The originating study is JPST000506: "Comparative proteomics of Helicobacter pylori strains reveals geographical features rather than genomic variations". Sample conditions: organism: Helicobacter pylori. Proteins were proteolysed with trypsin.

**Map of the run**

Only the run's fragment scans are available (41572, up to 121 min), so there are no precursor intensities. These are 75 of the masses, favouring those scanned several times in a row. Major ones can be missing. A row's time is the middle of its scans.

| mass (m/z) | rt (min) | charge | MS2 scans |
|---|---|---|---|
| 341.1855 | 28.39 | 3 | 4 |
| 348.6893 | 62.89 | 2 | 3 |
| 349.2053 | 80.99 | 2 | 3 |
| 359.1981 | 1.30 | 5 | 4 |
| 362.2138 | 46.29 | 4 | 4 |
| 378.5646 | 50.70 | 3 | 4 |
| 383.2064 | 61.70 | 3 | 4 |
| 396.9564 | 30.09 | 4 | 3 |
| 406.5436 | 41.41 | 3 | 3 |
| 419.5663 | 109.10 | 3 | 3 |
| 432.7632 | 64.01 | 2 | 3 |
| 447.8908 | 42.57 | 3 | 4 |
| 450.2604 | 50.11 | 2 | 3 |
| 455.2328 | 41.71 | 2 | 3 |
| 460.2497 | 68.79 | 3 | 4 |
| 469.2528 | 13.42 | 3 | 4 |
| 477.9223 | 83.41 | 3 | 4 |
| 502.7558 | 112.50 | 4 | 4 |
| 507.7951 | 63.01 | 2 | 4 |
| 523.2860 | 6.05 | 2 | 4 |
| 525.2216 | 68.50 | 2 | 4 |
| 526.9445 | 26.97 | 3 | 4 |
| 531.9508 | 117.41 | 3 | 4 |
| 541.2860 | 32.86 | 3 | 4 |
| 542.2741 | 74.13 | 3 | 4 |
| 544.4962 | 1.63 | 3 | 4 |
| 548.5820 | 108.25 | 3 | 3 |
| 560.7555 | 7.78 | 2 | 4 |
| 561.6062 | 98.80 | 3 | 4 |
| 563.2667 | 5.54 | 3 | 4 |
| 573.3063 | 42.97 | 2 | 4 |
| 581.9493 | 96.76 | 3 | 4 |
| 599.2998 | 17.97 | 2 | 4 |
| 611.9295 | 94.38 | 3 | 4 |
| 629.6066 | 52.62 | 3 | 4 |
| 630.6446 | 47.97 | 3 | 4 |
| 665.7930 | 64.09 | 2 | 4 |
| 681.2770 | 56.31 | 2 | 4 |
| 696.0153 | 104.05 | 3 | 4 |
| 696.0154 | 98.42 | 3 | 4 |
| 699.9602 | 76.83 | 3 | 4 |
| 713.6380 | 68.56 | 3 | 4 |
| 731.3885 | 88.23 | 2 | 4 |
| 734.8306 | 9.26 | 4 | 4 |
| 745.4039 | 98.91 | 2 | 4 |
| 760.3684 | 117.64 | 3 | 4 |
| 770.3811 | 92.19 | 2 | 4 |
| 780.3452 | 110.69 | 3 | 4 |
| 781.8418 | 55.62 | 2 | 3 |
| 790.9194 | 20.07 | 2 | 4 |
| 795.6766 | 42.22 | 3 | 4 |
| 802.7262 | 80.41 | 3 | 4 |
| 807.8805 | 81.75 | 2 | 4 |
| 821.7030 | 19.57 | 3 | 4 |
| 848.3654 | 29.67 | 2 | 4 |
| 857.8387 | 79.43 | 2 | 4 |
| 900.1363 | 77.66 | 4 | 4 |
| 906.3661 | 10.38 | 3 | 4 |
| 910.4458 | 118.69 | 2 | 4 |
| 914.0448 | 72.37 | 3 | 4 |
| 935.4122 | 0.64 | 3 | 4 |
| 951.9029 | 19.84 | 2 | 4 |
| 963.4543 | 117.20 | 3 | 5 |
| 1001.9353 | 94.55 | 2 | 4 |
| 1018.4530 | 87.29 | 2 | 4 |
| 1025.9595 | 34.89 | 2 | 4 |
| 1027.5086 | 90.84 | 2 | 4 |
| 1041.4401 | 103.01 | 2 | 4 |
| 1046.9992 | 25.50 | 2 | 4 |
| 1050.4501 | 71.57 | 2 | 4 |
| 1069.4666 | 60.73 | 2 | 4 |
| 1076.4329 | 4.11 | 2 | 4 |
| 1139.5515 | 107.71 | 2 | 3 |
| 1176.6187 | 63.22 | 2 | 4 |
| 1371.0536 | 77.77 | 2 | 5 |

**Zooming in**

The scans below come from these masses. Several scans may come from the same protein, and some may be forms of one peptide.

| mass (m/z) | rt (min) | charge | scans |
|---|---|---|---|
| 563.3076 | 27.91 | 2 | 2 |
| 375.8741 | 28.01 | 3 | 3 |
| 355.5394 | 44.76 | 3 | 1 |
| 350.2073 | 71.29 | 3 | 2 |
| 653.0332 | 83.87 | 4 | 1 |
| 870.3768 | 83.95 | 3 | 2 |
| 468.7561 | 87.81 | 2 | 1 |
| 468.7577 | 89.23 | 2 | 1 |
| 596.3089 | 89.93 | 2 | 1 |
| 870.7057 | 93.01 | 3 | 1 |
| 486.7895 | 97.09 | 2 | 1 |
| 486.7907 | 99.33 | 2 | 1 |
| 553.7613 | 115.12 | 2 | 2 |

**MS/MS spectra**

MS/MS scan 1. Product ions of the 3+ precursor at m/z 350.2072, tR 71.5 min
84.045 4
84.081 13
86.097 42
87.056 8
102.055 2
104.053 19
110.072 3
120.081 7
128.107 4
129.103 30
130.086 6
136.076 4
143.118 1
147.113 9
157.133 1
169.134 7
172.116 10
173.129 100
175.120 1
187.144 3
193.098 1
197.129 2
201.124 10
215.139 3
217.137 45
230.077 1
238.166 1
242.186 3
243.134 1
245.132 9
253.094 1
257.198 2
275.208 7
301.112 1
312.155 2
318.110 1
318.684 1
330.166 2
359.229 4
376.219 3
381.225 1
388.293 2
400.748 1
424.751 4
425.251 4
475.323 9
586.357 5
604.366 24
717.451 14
Top candidate: SLMLESLKK
How sure: 99%
Source protein: Putative phosphate permease HP_1491 (HP_1491, O26024) (or a close relative)
Peak identities: 84.045 E-H2O immonium; 84.081 K-NH3 immonium; 86.097 L/I immonium; 102.055 E immonium; 104.053 M immonium; 129.103 y1-H2O; 130.086 y1-NH3; 147.113 y1; 173.129 a2; 201.124 b2; 215.139 int. LE-CO; 217.137 int. LM-CO; 238.166 y4^2; 242.186 int. LK; 243.134 int. LE; 245.132 int. LM; 257.198 y2-H2O; 275.208 y2; 312.155 int. LES-H2O; 330.166 int. LES; 359.229 y6^2; 388.293 y3; 424.751 y7^2; 425.251 y7^2 isotope; 475.323 y4; 586.357 y5-H2O; 604.366 y5; 717.451 y6

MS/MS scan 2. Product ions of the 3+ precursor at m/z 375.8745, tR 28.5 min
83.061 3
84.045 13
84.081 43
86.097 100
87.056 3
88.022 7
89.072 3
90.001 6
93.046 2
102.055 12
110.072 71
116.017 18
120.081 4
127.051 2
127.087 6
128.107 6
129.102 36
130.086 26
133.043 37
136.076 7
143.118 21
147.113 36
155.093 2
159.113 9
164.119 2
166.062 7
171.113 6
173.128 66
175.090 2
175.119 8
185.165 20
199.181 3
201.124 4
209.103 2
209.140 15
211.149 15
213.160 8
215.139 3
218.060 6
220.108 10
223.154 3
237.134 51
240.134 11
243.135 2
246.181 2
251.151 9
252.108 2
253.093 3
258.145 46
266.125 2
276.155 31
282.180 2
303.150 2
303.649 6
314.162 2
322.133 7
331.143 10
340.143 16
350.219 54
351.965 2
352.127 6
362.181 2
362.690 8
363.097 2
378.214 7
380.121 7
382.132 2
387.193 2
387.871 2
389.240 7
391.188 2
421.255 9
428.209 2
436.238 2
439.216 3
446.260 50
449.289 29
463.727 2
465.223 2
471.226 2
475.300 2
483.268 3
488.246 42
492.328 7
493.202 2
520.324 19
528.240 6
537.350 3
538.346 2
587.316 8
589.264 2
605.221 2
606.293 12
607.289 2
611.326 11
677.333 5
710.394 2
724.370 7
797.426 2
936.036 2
Top candidate: VHLVAC(+57.02)GIEK
How sure: 99%
Source protein: a variant or close relative of N-carbomoyl-D-amino acid amidohydrolase (BIZ48_00955, A0A1Q9JBG5)
Peak identities: 84.045 E-H2O immonium; 84.081 K-NH3 immonium; 86.097 L/I immonium; 102.055 E immonium; 110.072 H immonium; 129.102 y1-H2O; 130.086 y1-NH3; 133.043 C(cam) immonium; 143.118 int. VA-CO; 147.113 y1; 171.113 int. VA; 185.165 int. LV-CO; 209.140 a2; 213.160 int. LV; 215.139 int. IE-CO; 218.060 int. C(+57.02)G; 223.154 int. HL-CO; 237.134 b2; 243.135 int. IE; 251.151 int. HL; 258.145 y2-H2O; 276.155 y2; 303.649 y5^2; 331.143 int. VAC(+57.02); 350.219 b3; 389.240 y3; 421.255 int. HLVA; 436.238 y8-H2O^2; 446.260 y4; 449.289 b4; 492.328 a5; 520.324 b5; 589.264 y5-NH3; 606.293 y5; 677.333 y6

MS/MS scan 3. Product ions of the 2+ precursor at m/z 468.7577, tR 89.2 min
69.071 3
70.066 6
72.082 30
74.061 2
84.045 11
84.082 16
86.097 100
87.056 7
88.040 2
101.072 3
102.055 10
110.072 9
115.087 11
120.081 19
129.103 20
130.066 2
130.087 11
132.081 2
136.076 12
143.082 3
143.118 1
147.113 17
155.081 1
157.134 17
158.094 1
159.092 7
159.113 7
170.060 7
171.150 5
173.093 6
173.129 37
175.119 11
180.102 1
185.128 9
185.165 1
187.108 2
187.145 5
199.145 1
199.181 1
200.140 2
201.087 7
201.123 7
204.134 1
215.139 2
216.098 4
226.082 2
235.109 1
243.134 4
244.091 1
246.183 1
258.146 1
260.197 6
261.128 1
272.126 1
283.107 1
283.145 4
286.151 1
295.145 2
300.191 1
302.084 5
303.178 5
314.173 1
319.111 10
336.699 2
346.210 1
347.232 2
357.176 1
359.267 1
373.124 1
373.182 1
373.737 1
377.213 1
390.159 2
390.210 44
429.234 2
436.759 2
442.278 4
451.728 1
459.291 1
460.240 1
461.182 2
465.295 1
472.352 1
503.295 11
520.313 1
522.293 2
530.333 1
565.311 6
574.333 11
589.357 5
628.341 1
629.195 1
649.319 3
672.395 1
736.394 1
Top candidate: SLM(+15.99)LESLK
How sure: 98%
Source protein: Putative phosphate permease HP_1491 (HP_1491, O26024) (or a close relative)
Peak identities: 84.045 E-H2O immonium; 84.082 K-NH3 immonium; 86.097 L/I immonium; 102.055 E immonium; 129.103 y1-H2O; 130.087 y1-NH3; 147.113 y1; 173.129 a2; 201.123 b2; 260.197 y2; 347.232 y3; 436.759 parent-CH4SO^2; 460.240 parent-NH3^2; 589.357 y5; 672.395 y6-CH4SO; 736.394 y6

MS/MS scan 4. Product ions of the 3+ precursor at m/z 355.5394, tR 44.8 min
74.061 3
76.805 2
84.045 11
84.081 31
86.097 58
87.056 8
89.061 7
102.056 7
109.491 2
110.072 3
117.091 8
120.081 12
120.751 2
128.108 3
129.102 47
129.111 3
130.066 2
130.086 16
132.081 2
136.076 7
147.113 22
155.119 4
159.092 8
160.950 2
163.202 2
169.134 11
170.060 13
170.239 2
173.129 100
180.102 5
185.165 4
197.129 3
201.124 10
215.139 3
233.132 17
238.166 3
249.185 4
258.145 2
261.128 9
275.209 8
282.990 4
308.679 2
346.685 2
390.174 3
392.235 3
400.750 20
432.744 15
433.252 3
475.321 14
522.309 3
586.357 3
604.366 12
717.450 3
Relative to scan 1, this peptide measures about 16.00 Da heavier. Shared peaks include scan 1's b2, y1, y2, y4, y4^2, y5 and y6. Shifted by that mass, divided by the ion's charge: that scan's y7^2 to 432.744.
Top candidate: SLM(+15.99)LESLKK
How sure: 99%
Source protein: Putative phosphate permease HP_1491 (HP_1491, O26024) (or a close relative)
Peak identities: 74.061 y1^2; 84.045 E-H2O immonium; 84.081 K-NH3 immonium; 86.097 L/I immonium; 102.056 E immonium; 129.102 y1-H2O; 130.086 y1-NH3; 147.113 y1; 173.129 a2; 201.124 b2; 233.132 int. LM(+15.99)-CO; 238.166 y4^2; 261.128 int. LM(+15.99); 275.209 y2; 400.750 y7-CH4SO^2; 432.744 y7^2; 475.321 y4; 586.357 y5-H2O; 604.366 y5; 717.450 y6

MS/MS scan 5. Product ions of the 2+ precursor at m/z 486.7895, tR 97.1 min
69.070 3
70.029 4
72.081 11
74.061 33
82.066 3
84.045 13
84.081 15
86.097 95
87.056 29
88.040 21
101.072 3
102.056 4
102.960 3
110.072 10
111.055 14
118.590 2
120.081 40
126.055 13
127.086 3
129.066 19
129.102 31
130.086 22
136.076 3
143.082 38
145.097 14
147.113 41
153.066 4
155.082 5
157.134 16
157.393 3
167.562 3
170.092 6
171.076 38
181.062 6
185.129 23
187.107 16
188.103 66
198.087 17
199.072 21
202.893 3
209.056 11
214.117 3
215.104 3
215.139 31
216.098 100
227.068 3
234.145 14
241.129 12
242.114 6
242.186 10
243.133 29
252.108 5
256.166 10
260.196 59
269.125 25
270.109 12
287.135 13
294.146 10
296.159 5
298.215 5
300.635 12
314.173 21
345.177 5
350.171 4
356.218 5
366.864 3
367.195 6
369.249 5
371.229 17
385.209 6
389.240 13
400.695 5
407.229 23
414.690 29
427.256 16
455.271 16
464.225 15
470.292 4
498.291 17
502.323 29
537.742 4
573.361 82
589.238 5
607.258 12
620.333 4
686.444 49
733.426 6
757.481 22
Top candidate: NTAIALELK
How sure: 99%
Source protein: Putative phosphate permease HP_1491 (HP_1491, O26024) (or a close relative)
Peak identities: 74.061 T immonium; 84.045 E-H2O immonium; 84.081 K-NH3 immonium; 86.097 L/I immonium; 87.056 a1; 102.056 E immonium; 129.102 y1-H2O; 130.086 y1-NH3; 147.113 y1; 157.134 int. AI-CO; 185.129 int. AI; 188.103 a2; 198.087 b2-H2O; 199.072 b2-NH3; 215.139 int. LE-CO; 216.098 b2; 242.186 y2-H2O; 243.133 int. LE; 256.166 int. AIA; 260.196 y2; 269.125 b3-H2O; 270.109 b3-NH3; 287.135 b3; 296.159 int. ALE-H2O; 298.215 int. IAL; 314.173 int. ALE; 356.218 int. LEL; 369.249 int. AIAL; 371.229 y3-H2O; 389.240 y3; 427.256 int. IALE; 502.323 y4; 573.361 y5; 686.444 y6; 757.481 y7

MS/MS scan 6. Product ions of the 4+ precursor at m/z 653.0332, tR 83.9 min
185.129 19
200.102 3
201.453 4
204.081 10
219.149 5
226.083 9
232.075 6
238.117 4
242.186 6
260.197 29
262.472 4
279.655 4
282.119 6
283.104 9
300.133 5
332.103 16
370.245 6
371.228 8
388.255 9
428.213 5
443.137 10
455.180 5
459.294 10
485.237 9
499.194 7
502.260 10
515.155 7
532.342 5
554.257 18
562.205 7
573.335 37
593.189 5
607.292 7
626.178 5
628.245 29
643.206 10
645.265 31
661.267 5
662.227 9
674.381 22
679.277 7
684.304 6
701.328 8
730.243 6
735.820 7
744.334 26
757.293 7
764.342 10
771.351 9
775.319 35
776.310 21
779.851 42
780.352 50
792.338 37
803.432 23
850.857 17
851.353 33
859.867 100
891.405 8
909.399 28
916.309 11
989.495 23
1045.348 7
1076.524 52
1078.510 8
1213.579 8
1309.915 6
Top candidate: ALENGC(+57.02)FVC(+57.02)AC(+57.02)NHSGEETNAQLK
How sure: 99%
Source protein: N-carbomoyl-D-amino acid amidohydrolase (BIZ48_00955, A0A1Q9JBG5)
Peak identities: 185.129 b2; 200.102 int. AQ; 204.081 int. C(+57.02)A-CO; 232.075 int. C(+57.02)A; 242.186 y2-H2O; 260.197 y2; 282.119 int. HSG; 332.103 int. NGC(+57.02); 370.245 y3-H2O; 371.228 y3-NH3; 388.255 y3; 428.213 b4; 459.294 y4; 485.237 b5; 573.335 y5; 607.292 y11^2; 628.245 b6-NH3; 645.265 b6; 674.381 y6; 735.820 y13-NH3^2; 744.334 y13^2; 764.342 a7; 775.319 b7-NH3; 779.851 y14^2; 780.352 y14^2 isotope; 792.338 b7; 803.432 y7; 850.857 y15-H2O^2; 851.353 y15-NH3^2; 859.867 y15^2; 891.405 b8; 909.399 y16^2; 989.495 y9; 1076.524 y10; 1213.579 y11

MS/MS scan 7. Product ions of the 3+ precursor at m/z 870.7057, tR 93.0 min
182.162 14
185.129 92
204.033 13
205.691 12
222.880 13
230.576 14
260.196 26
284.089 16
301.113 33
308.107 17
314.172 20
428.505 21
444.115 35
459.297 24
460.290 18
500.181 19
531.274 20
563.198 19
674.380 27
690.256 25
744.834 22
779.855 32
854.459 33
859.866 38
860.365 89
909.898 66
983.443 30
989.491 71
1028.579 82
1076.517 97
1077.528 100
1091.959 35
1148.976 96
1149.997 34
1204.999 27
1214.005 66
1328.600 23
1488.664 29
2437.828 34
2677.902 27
Compared with scan 6, the neutral mass is about 0.99 Da heavier. Recurring here: scan 6's b2, y2, y4, y6, y9 and y10. Moved by the same mass, divided by the ion's charge: scan 6's y13^2 to 744.834, y15^2 to 860.365, y16^2 to 909.898.
Top candidate: ALENGC(+57.02)FVC(+57.02)AC(+57.02)N(+0.98)HSGEETNAQLK
How sure: 95%
Source protein: N-carbomoyl-D-amino acid amidohydrolase (BIZ48_00955, A0A1Q9JBG5)
Peak identities: 185.129 b2; 260.196 y2; 301.113 int. ENG; 308.107 int. C(+57.02)F; 314.172 b3; 459.297 y4; 674.380 y6; 744.834 y13^2; 860.365 y15^2; 909.898 y16^2; 983.443 y17^2; 989.491 y9; 1076.517 y10; 1077.528 y10 isotope; 1091.959 y19^2; 1148.976 y20^2; 1204.999 y21-NH3^2; 1328.600 y12; 1488.664 y13

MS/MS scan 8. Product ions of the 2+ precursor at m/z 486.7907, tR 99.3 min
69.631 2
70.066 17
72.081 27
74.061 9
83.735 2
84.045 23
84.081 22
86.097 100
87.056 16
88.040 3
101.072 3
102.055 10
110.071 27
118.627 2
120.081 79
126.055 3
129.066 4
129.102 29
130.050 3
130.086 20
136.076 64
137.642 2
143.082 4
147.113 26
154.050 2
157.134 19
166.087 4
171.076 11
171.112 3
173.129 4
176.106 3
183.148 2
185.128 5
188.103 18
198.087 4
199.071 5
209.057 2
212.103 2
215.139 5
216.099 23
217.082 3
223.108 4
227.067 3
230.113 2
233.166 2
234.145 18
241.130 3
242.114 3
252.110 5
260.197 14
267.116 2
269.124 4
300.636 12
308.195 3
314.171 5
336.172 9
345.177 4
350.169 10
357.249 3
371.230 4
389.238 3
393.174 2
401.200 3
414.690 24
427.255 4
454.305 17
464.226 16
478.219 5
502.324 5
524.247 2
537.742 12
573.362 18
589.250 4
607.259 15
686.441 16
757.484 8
Same precursor as scan 5, but 2 min later. Recurring here: scan 5's b2, y1, y2, y3, y4, y5, y6 and y7.
Top candidate: NTAIALELK
How sure: 99%
Source protein: Putative phosphate permease HP_1491 (HP_1491, O26024) (or a close relative)
Peak identities: 74.061 T immonium; 84.045 E-H2O immonium; 84.081 K-NH3 immonium; 86.097 L/I immonium; 87.056 a1; 102.055 E immonium; 129.102 y1-H2O; 130.086 y1-NH3; 147.113 y1; 188.103 a2; 198.087 b2-H2O; 199.071 b2-NH3; 216.099 b2; 260.197 y2; 269.124 b3-H2O; 314.171 int. ALE; 371.230 y3-H2O; 389.238 y3; 427.255 int. IALE; 502.324 y4; 573.362 y5; 686.441 y6; 757.484 y7

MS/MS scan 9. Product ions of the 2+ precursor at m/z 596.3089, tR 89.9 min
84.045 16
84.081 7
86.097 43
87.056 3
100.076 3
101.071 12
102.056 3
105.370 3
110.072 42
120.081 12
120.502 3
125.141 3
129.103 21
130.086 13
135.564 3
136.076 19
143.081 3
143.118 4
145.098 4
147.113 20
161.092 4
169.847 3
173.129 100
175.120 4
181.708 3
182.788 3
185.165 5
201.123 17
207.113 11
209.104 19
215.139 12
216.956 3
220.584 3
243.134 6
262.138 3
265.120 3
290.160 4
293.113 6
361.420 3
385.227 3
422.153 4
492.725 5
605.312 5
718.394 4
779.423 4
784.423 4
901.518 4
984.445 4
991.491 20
Top candidate: TVGSEITELDK
How sure: 99%
Source protein: Putative phosphate permease HP_1491 (HP_1491, O26024) (or a close relative)
Peak identities: 84.045 E-H2O immonium; 84.081 K-NH3 immonium; 86.097 L/I immonium; 102.056 E immonium; 129.103 y1-H2O; 130.086 y1-NH3; 147.113 y1; 173.129 a2; 201.123 b2; 215.139 int. IT; 243.134 int. EI; 262.138 y2; 605.312 y5; 718.394 y6; 991.491 y9

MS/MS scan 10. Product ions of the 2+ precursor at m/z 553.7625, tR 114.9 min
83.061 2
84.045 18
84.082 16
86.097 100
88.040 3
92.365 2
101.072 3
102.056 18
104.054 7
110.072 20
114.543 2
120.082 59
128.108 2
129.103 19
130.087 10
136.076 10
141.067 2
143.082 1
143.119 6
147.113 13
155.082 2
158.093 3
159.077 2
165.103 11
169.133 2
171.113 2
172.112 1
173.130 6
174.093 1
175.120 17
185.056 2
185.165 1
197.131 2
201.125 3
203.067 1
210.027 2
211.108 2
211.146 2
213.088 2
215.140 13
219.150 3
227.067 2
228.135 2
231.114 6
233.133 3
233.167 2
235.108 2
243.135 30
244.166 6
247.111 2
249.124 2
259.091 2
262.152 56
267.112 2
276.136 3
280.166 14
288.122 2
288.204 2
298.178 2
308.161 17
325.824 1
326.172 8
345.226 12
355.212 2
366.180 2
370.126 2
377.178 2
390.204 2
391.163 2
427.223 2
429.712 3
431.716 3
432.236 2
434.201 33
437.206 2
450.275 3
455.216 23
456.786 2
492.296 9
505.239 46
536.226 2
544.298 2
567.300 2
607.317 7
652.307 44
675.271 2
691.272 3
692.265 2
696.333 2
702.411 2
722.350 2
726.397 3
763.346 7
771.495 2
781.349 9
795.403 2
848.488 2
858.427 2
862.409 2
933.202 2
Top candidate: (-17.03)-QTLEFAGDSR
How sure: 90%
Source protein: N-carbomoyl-D-amino acid amidohydrolase (BIZ48_00955, A0A1Q9JBG5)
Peak identities: 84.045 a1; 86.097 L/I immonium; 88.040 D immonium; 101.072 Q immonium; 102.056 E immonium; 120.082 F immonium; 158.093 y1-NH3; 175.120 y1; 185.056 int. DS-H2O; 197.131 int. TL-H2O; 203.067 int. DS; 213.088 b2; 215.140 int. TL; 243.135 int. LE; 262.152 y2; 276.136 int. FAG; 298.178 a3; 308.161 b3-H2O; 326.172 b3; 377.178 y3; 390.204 int. LEF; 391.163 int. FAGD; 427.223 a4; 434.201 y4; 437.206 b4-H2O; 455.216 b4; 505.239 y5; 652.307 y6; 763.346 y7-H2O; 781.349 y7

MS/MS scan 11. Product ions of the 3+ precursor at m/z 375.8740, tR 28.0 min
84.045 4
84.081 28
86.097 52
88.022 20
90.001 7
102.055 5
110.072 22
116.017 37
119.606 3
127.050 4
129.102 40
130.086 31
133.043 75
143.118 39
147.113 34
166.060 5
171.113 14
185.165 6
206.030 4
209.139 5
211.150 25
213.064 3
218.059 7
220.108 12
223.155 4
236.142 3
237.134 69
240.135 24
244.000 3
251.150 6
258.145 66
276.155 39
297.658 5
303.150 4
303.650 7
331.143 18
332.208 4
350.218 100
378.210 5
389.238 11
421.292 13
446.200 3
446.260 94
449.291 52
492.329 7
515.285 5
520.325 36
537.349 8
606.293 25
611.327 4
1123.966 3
The same precursor as scan 2. Shared peaks include scan 2's b4, b5, y1, y2, y3, y4, y5 and y5^2.
Top candidate: VHLVAC(+57.02)GIEK
How sure: 99%
Source protein: a variant or close relative of N-carbomoyl-D-amino acid amidohydrolase (BIZ48_00955, A0A1Q9JBG5)
Peak identities: 84.045 E-H2O immonium; 84.081 K-NH3 immonium; 86.097 L/I immonium; 102.055 E immonium; 110.072 H immonium; 129.102 y1-H2O; 130.086 y1-NH3; 133.043 C(cam) immonium; 143.118 int. VA-CO; 147.113 y1; 171.113 int. VA; 209.139 a2; 218.059 int. C(+57.02)G; 223.155 int. HL-CO; 237.134 b2; 251.150 int. HL; 258.145 y2-H2O; 276.155 y2; 303.650 y5^2; 331.143 int. VAC(+57.02); 332.208 b3-H2O; 350.218 b3; 389.238 y3; 421.292 a4; 446.260 y4; 449.291 b4; 492.329 a5; 520.325 b5; 606.293 y5

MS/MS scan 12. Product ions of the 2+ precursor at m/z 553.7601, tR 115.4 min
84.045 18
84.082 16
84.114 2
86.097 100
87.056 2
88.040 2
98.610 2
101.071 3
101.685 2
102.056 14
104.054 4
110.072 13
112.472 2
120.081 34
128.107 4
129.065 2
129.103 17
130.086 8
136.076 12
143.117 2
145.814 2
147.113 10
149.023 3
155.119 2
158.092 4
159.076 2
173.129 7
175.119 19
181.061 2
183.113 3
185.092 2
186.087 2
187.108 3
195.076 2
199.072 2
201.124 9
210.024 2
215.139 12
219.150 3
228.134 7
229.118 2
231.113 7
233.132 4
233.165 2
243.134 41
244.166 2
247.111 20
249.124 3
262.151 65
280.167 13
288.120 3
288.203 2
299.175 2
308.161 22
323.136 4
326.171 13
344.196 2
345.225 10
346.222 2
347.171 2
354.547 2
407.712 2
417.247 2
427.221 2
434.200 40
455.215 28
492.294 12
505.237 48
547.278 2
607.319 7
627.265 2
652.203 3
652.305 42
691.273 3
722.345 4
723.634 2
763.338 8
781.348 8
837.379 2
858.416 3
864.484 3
Same precursor as scan 10. Recurring here: that scan's b3, b4, y1, y2, y4, y5, y6 and y7.
Top candidate: (-17.03)-QTLEFAGDSR
How sure: 99%
Source protein: N-carbomoyl-D-amino acid amidohydrolase (BIZ48_00955, A0A1Q9JBG5)
Peak identities: 84.045 a1; 86.097 L/I immonium; 88.040 D immonium; 101.071 Q immonium; 102.056 E immonium; 120.081 F immonium; 129.065 int. AG; 158.092 y1-NH3; 175.119 y1; 185.092 a2; 195.076 b2-H2O; 215.139 int. TL; 243.134 int. LE; 262.151 y2; 308.161 b3-H2O; 326.171 b3; 427.221 a4; 434.200 y4; 455.215 b4; 505.237 y5; 652.305 y6; 763.338 y7-H2O; 781.348 y7

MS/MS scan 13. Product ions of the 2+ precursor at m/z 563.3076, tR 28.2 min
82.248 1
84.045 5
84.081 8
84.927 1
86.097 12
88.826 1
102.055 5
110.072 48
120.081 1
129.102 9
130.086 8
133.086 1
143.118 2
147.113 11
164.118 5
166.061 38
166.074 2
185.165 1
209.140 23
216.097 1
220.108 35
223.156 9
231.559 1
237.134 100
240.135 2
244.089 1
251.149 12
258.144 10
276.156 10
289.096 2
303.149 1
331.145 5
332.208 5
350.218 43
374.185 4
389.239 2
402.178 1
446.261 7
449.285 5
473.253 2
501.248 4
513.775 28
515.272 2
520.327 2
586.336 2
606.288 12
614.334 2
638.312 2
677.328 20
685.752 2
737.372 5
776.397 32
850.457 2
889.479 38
Same neutral mass as scan 11, in a different charge state and at about the same time. Recurring here: that scan's b3, b4, b5, y1, y2, y3, y4 and y5.
Top candidate: VHLVAC(+57.02)GIEK
How sure: 99%
Source protein: a variant or close relative of N-carbomoyl-D-amino acid amidohydrolase (BIZ48_00955, A0A1Q9JBG5)
Peak identities: 84.045 E-H2O immonium; 84.081 K-NH3 immonium; 86.097 L/I immonium; 102.055 E immonium; 110.072 H immonium; 129.102 y1-H2O; 130.086 y1-NH3; 147.113 y1; 209.140 a2; 223.156 int. HL-CO; 237.134 b2; 251.149 int. HL; 258.144 y2-H2O; 276.156 y2; 289.096 int. AC(+57.02)G; 331.145 int. VAC(+57.02); 332.208 b3-H2O; 350.218 b3; 389.239 y3; 402.178 int. AC(+57.02)GI; 446.261 y4; 449.285 b4; 513.775 y9^2; 520.327 b5; 606.288 y5; 677.328 y6; 737.372 b7; 776.397 y7; 850.457 b8; 889.479 y8

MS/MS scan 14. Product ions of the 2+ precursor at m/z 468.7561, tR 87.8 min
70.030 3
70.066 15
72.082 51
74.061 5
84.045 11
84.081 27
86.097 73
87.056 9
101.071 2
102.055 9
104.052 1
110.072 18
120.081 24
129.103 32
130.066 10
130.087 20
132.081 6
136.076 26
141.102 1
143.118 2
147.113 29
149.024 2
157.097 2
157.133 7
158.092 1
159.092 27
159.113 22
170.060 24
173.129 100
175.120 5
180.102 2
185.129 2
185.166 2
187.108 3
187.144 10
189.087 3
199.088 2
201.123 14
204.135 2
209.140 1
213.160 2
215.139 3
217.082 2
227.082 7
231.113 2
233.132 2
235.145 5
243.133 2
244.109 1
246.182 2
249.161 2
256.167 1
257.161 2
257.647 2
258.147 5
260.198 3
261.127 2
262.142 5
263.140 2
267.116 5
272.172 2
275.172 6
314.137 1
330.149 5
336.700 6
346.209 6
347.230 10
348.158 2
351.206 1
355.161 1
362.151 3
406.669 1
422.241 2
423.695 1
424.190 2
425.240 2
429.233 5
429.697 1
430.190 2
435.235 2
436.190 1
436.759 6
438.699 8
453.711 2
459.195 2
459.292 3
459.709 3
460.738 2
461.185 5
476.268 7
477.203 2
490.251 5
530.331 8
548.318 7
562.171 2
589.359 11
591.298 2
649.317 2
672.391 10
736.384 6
The same precursor as scan 3. Shared peaks include that scan's b2, y1, y2, y3, y5 and y6.
Top candidate: SLM(+15.99)LESLK
How sure: 99%
Source protein: Putative phosphate permease HP_1491 (HP_1491, O26024) (or a close relative)
Peak identities: 84.045 E-H2O immonium; 84.081 K-NH3 immonium; 86.097 L/I immonium; 102.055 E immonium; 104.052 M immonium; 129.103 y1-H2O; 130.087 y1-NH3; 147.113 y1; 173.129 a2; 201.123 b2; 260.198 y2; 330.149 b3-H2O; 347.230 y3; 348.158 b3; 425.240 y7^2; 436.759 parent-CH4SO^2; 476.268 y4; 477.203 int. M(+15.99)LES; 589.359 y5; 672.391 y6-CH4SO; 736.384 y6

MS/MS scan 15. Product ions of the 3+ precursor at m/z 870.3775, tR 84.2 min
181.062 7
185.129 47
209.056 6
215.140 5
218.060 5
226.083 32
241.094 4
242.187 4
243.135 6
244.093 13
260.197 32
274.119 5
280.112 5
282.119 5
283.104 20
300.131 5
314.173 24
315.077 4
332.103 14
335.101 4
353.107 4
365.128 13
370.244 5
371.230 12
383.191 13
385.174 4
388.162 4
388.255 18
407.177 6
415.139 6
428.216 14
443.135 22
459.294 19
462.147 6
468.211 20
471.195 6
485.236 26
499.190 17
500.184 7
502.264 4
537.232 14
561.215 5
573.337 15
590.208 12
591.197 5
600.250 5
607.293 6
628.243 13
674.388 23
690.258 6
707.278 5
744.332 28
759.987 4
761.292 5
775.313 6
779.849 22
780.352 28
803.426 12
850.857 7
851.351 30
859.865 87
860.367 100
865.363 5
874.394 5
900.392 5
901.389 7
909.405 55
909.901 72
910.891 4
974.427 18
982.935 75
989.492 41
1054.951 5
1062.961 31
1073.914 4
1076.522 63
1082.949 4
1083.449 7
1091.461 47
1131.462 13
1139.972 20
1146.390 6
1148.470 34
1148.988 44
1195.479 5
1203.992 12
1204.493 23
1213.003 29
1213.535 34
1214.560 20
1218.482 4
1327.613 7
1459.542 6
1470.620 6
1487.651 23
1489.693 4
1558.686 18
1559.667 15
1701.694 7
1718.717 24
The same neutral mass as scan 6, at another charge and at about the same time. Shared peaks include that scan's y7, y9, y10, y11^2, y13^2, y14^2, y15^2 and y16^2.
Top candidate: ALENGC(+57.02)FVC(+57.02)AC(+57.02)NHSGEETNAQLK
How sure: 99%
Source protein: N-carbomoyl-D-amino acid amidohydrolase (BIZ48_00955, A0A1Q9JBG5)
Peak identities: 185.129 b2; 215.140 int. LE-CO; 218.060 int. GC(+57.02); 226.083 int. EN-H2O; 242.187 y2-H2O; 243.135 int. LE; 244.093 int. EN; 260.197 y2; 282.119 int. HSG; 314.173 b3; 332.103 int. NGC(+57.02); 365.128 int. GC(+57.02)F; 370.244 y3-H2O; 371.230 y3-NH3; 388.255 y3; 407.177 int. C(+57.02)FV; 428.216 b4; 459.294 y4; 468.211 b5-NH3; 485.236 b5; 573.337 y5; 607.293 y11^2; 628.243 b6-NH3; 674.388 y6; 744.332 y13^2; 775.313 b7-NH3; 779.849 y14^2; 780.352 y14^2 isotope; 803.426 y7; 850.857 y15-H2O^2; 851.351 y15-NH3^2; 859.865 y15^2; 860.367 y15^2 isotope; 900.392 y16-H2O^2; 909.405 y16^2; 909.901 y16^2 isotope; 974.427 y17-NH3^2; 982.935 y17^2; 989.492 y9; 1062.961 y18^2; 1076.522 y10; 1082.949 y19-NH3^2; 1083.449 y19-NH3^2 isotope; 1091.461 y19^2; 1139.972 y20-NH3^2; 1148.470 y20^2; 1203.992 y21-H2O^2; 1204.493 y21-NH3^2; 1213.003 y21^2; 1327.613 y12; 1470.620 y13-NH3; 1487.651 y13; 1558.686 y14; 1701.694 y15-NH3; 1718.717 y15

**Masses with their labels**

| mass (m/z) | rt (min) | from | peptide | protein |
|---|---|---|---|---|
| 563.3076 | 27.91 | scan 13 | VHLVAC(+57.02)GIEK | a variant or close relative of N-carbomoyl-D-amino acid amidohydrolase (A0A1Q9JBG5) |
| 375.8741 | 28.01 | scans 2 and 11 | VHLVAC(+57.02)GIEK | a variant or close relative of N-carbomoyl-D-amino acid amidohydrolase (A0A1Q9JBG5) |
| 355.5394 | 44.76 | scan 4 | SLM(+15.99)LESLKK | HP_1491 (or a close relative) |
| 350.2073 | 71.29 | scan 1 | SLMLESLKK | HP_1491 (or a close relative) |
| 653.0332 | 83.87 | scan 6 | ALENGC(+57.02)FVC(+57.02)AC(+57.02)NHSGEETNAQLK | N-carbomoyl-D-amino acid amidohydrolase (A0A1Q9JBG5) |
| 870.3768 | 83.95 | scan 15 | ALENGC(+57.02)FVC(+57.02)AC(+57.02)NHSGEETNAQLK | N-carbomoyl-D-amino acid amidohydrolase (A0A1Q9JBG5) |
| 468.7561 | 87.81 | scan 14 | SLM(+15.99)LESLK | HP_1491 (or a close relative) |
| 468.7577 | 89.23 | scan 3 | SLM(+15.99)LESLK | HP_1491 (or a close relative) |
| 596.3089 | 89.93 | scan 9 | TVGSEITELDK | HP_1491 (or a close relative) |
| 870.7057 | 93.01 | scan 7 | ALENGC(+57.02)FVC(+57.02)AC(+57.02)N(+0.98)HSGEETNAQLK | N-carbomoyl-D-amino acid amidohydrolase (A0A1Q9JBG5) |
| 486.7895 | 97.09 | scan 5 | NTAIALELK | HP_1491 (or a close relative) |
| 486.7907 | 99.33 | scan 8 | NTAIALELK | HP_1491 (or a close relative) |
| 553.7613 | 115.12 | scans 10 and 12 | (-17.03)-QTLEFAGDSR | N-carbomoyl-D-amino acid amidohydrolase (A0A1Q9JBG5) |

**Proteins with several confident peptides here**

- Scans 1, 3, 4, 5, 8, 9 and 14: 4 peptides of Putative phosphate permease HP_1491 (HP_1491, O26024). These scans cover residues 364-374, 461-469 and 472-480 of its 533 residues. Each could also come from a close relative.
- Scans 2, 6, 7, 10, 11, 12, 13 and 15: 3 peptides of N-carbomoyl-D-amino acid amidohydrolase (BIZ48_00955, A0A1Q9JBG5) or of its close relatives.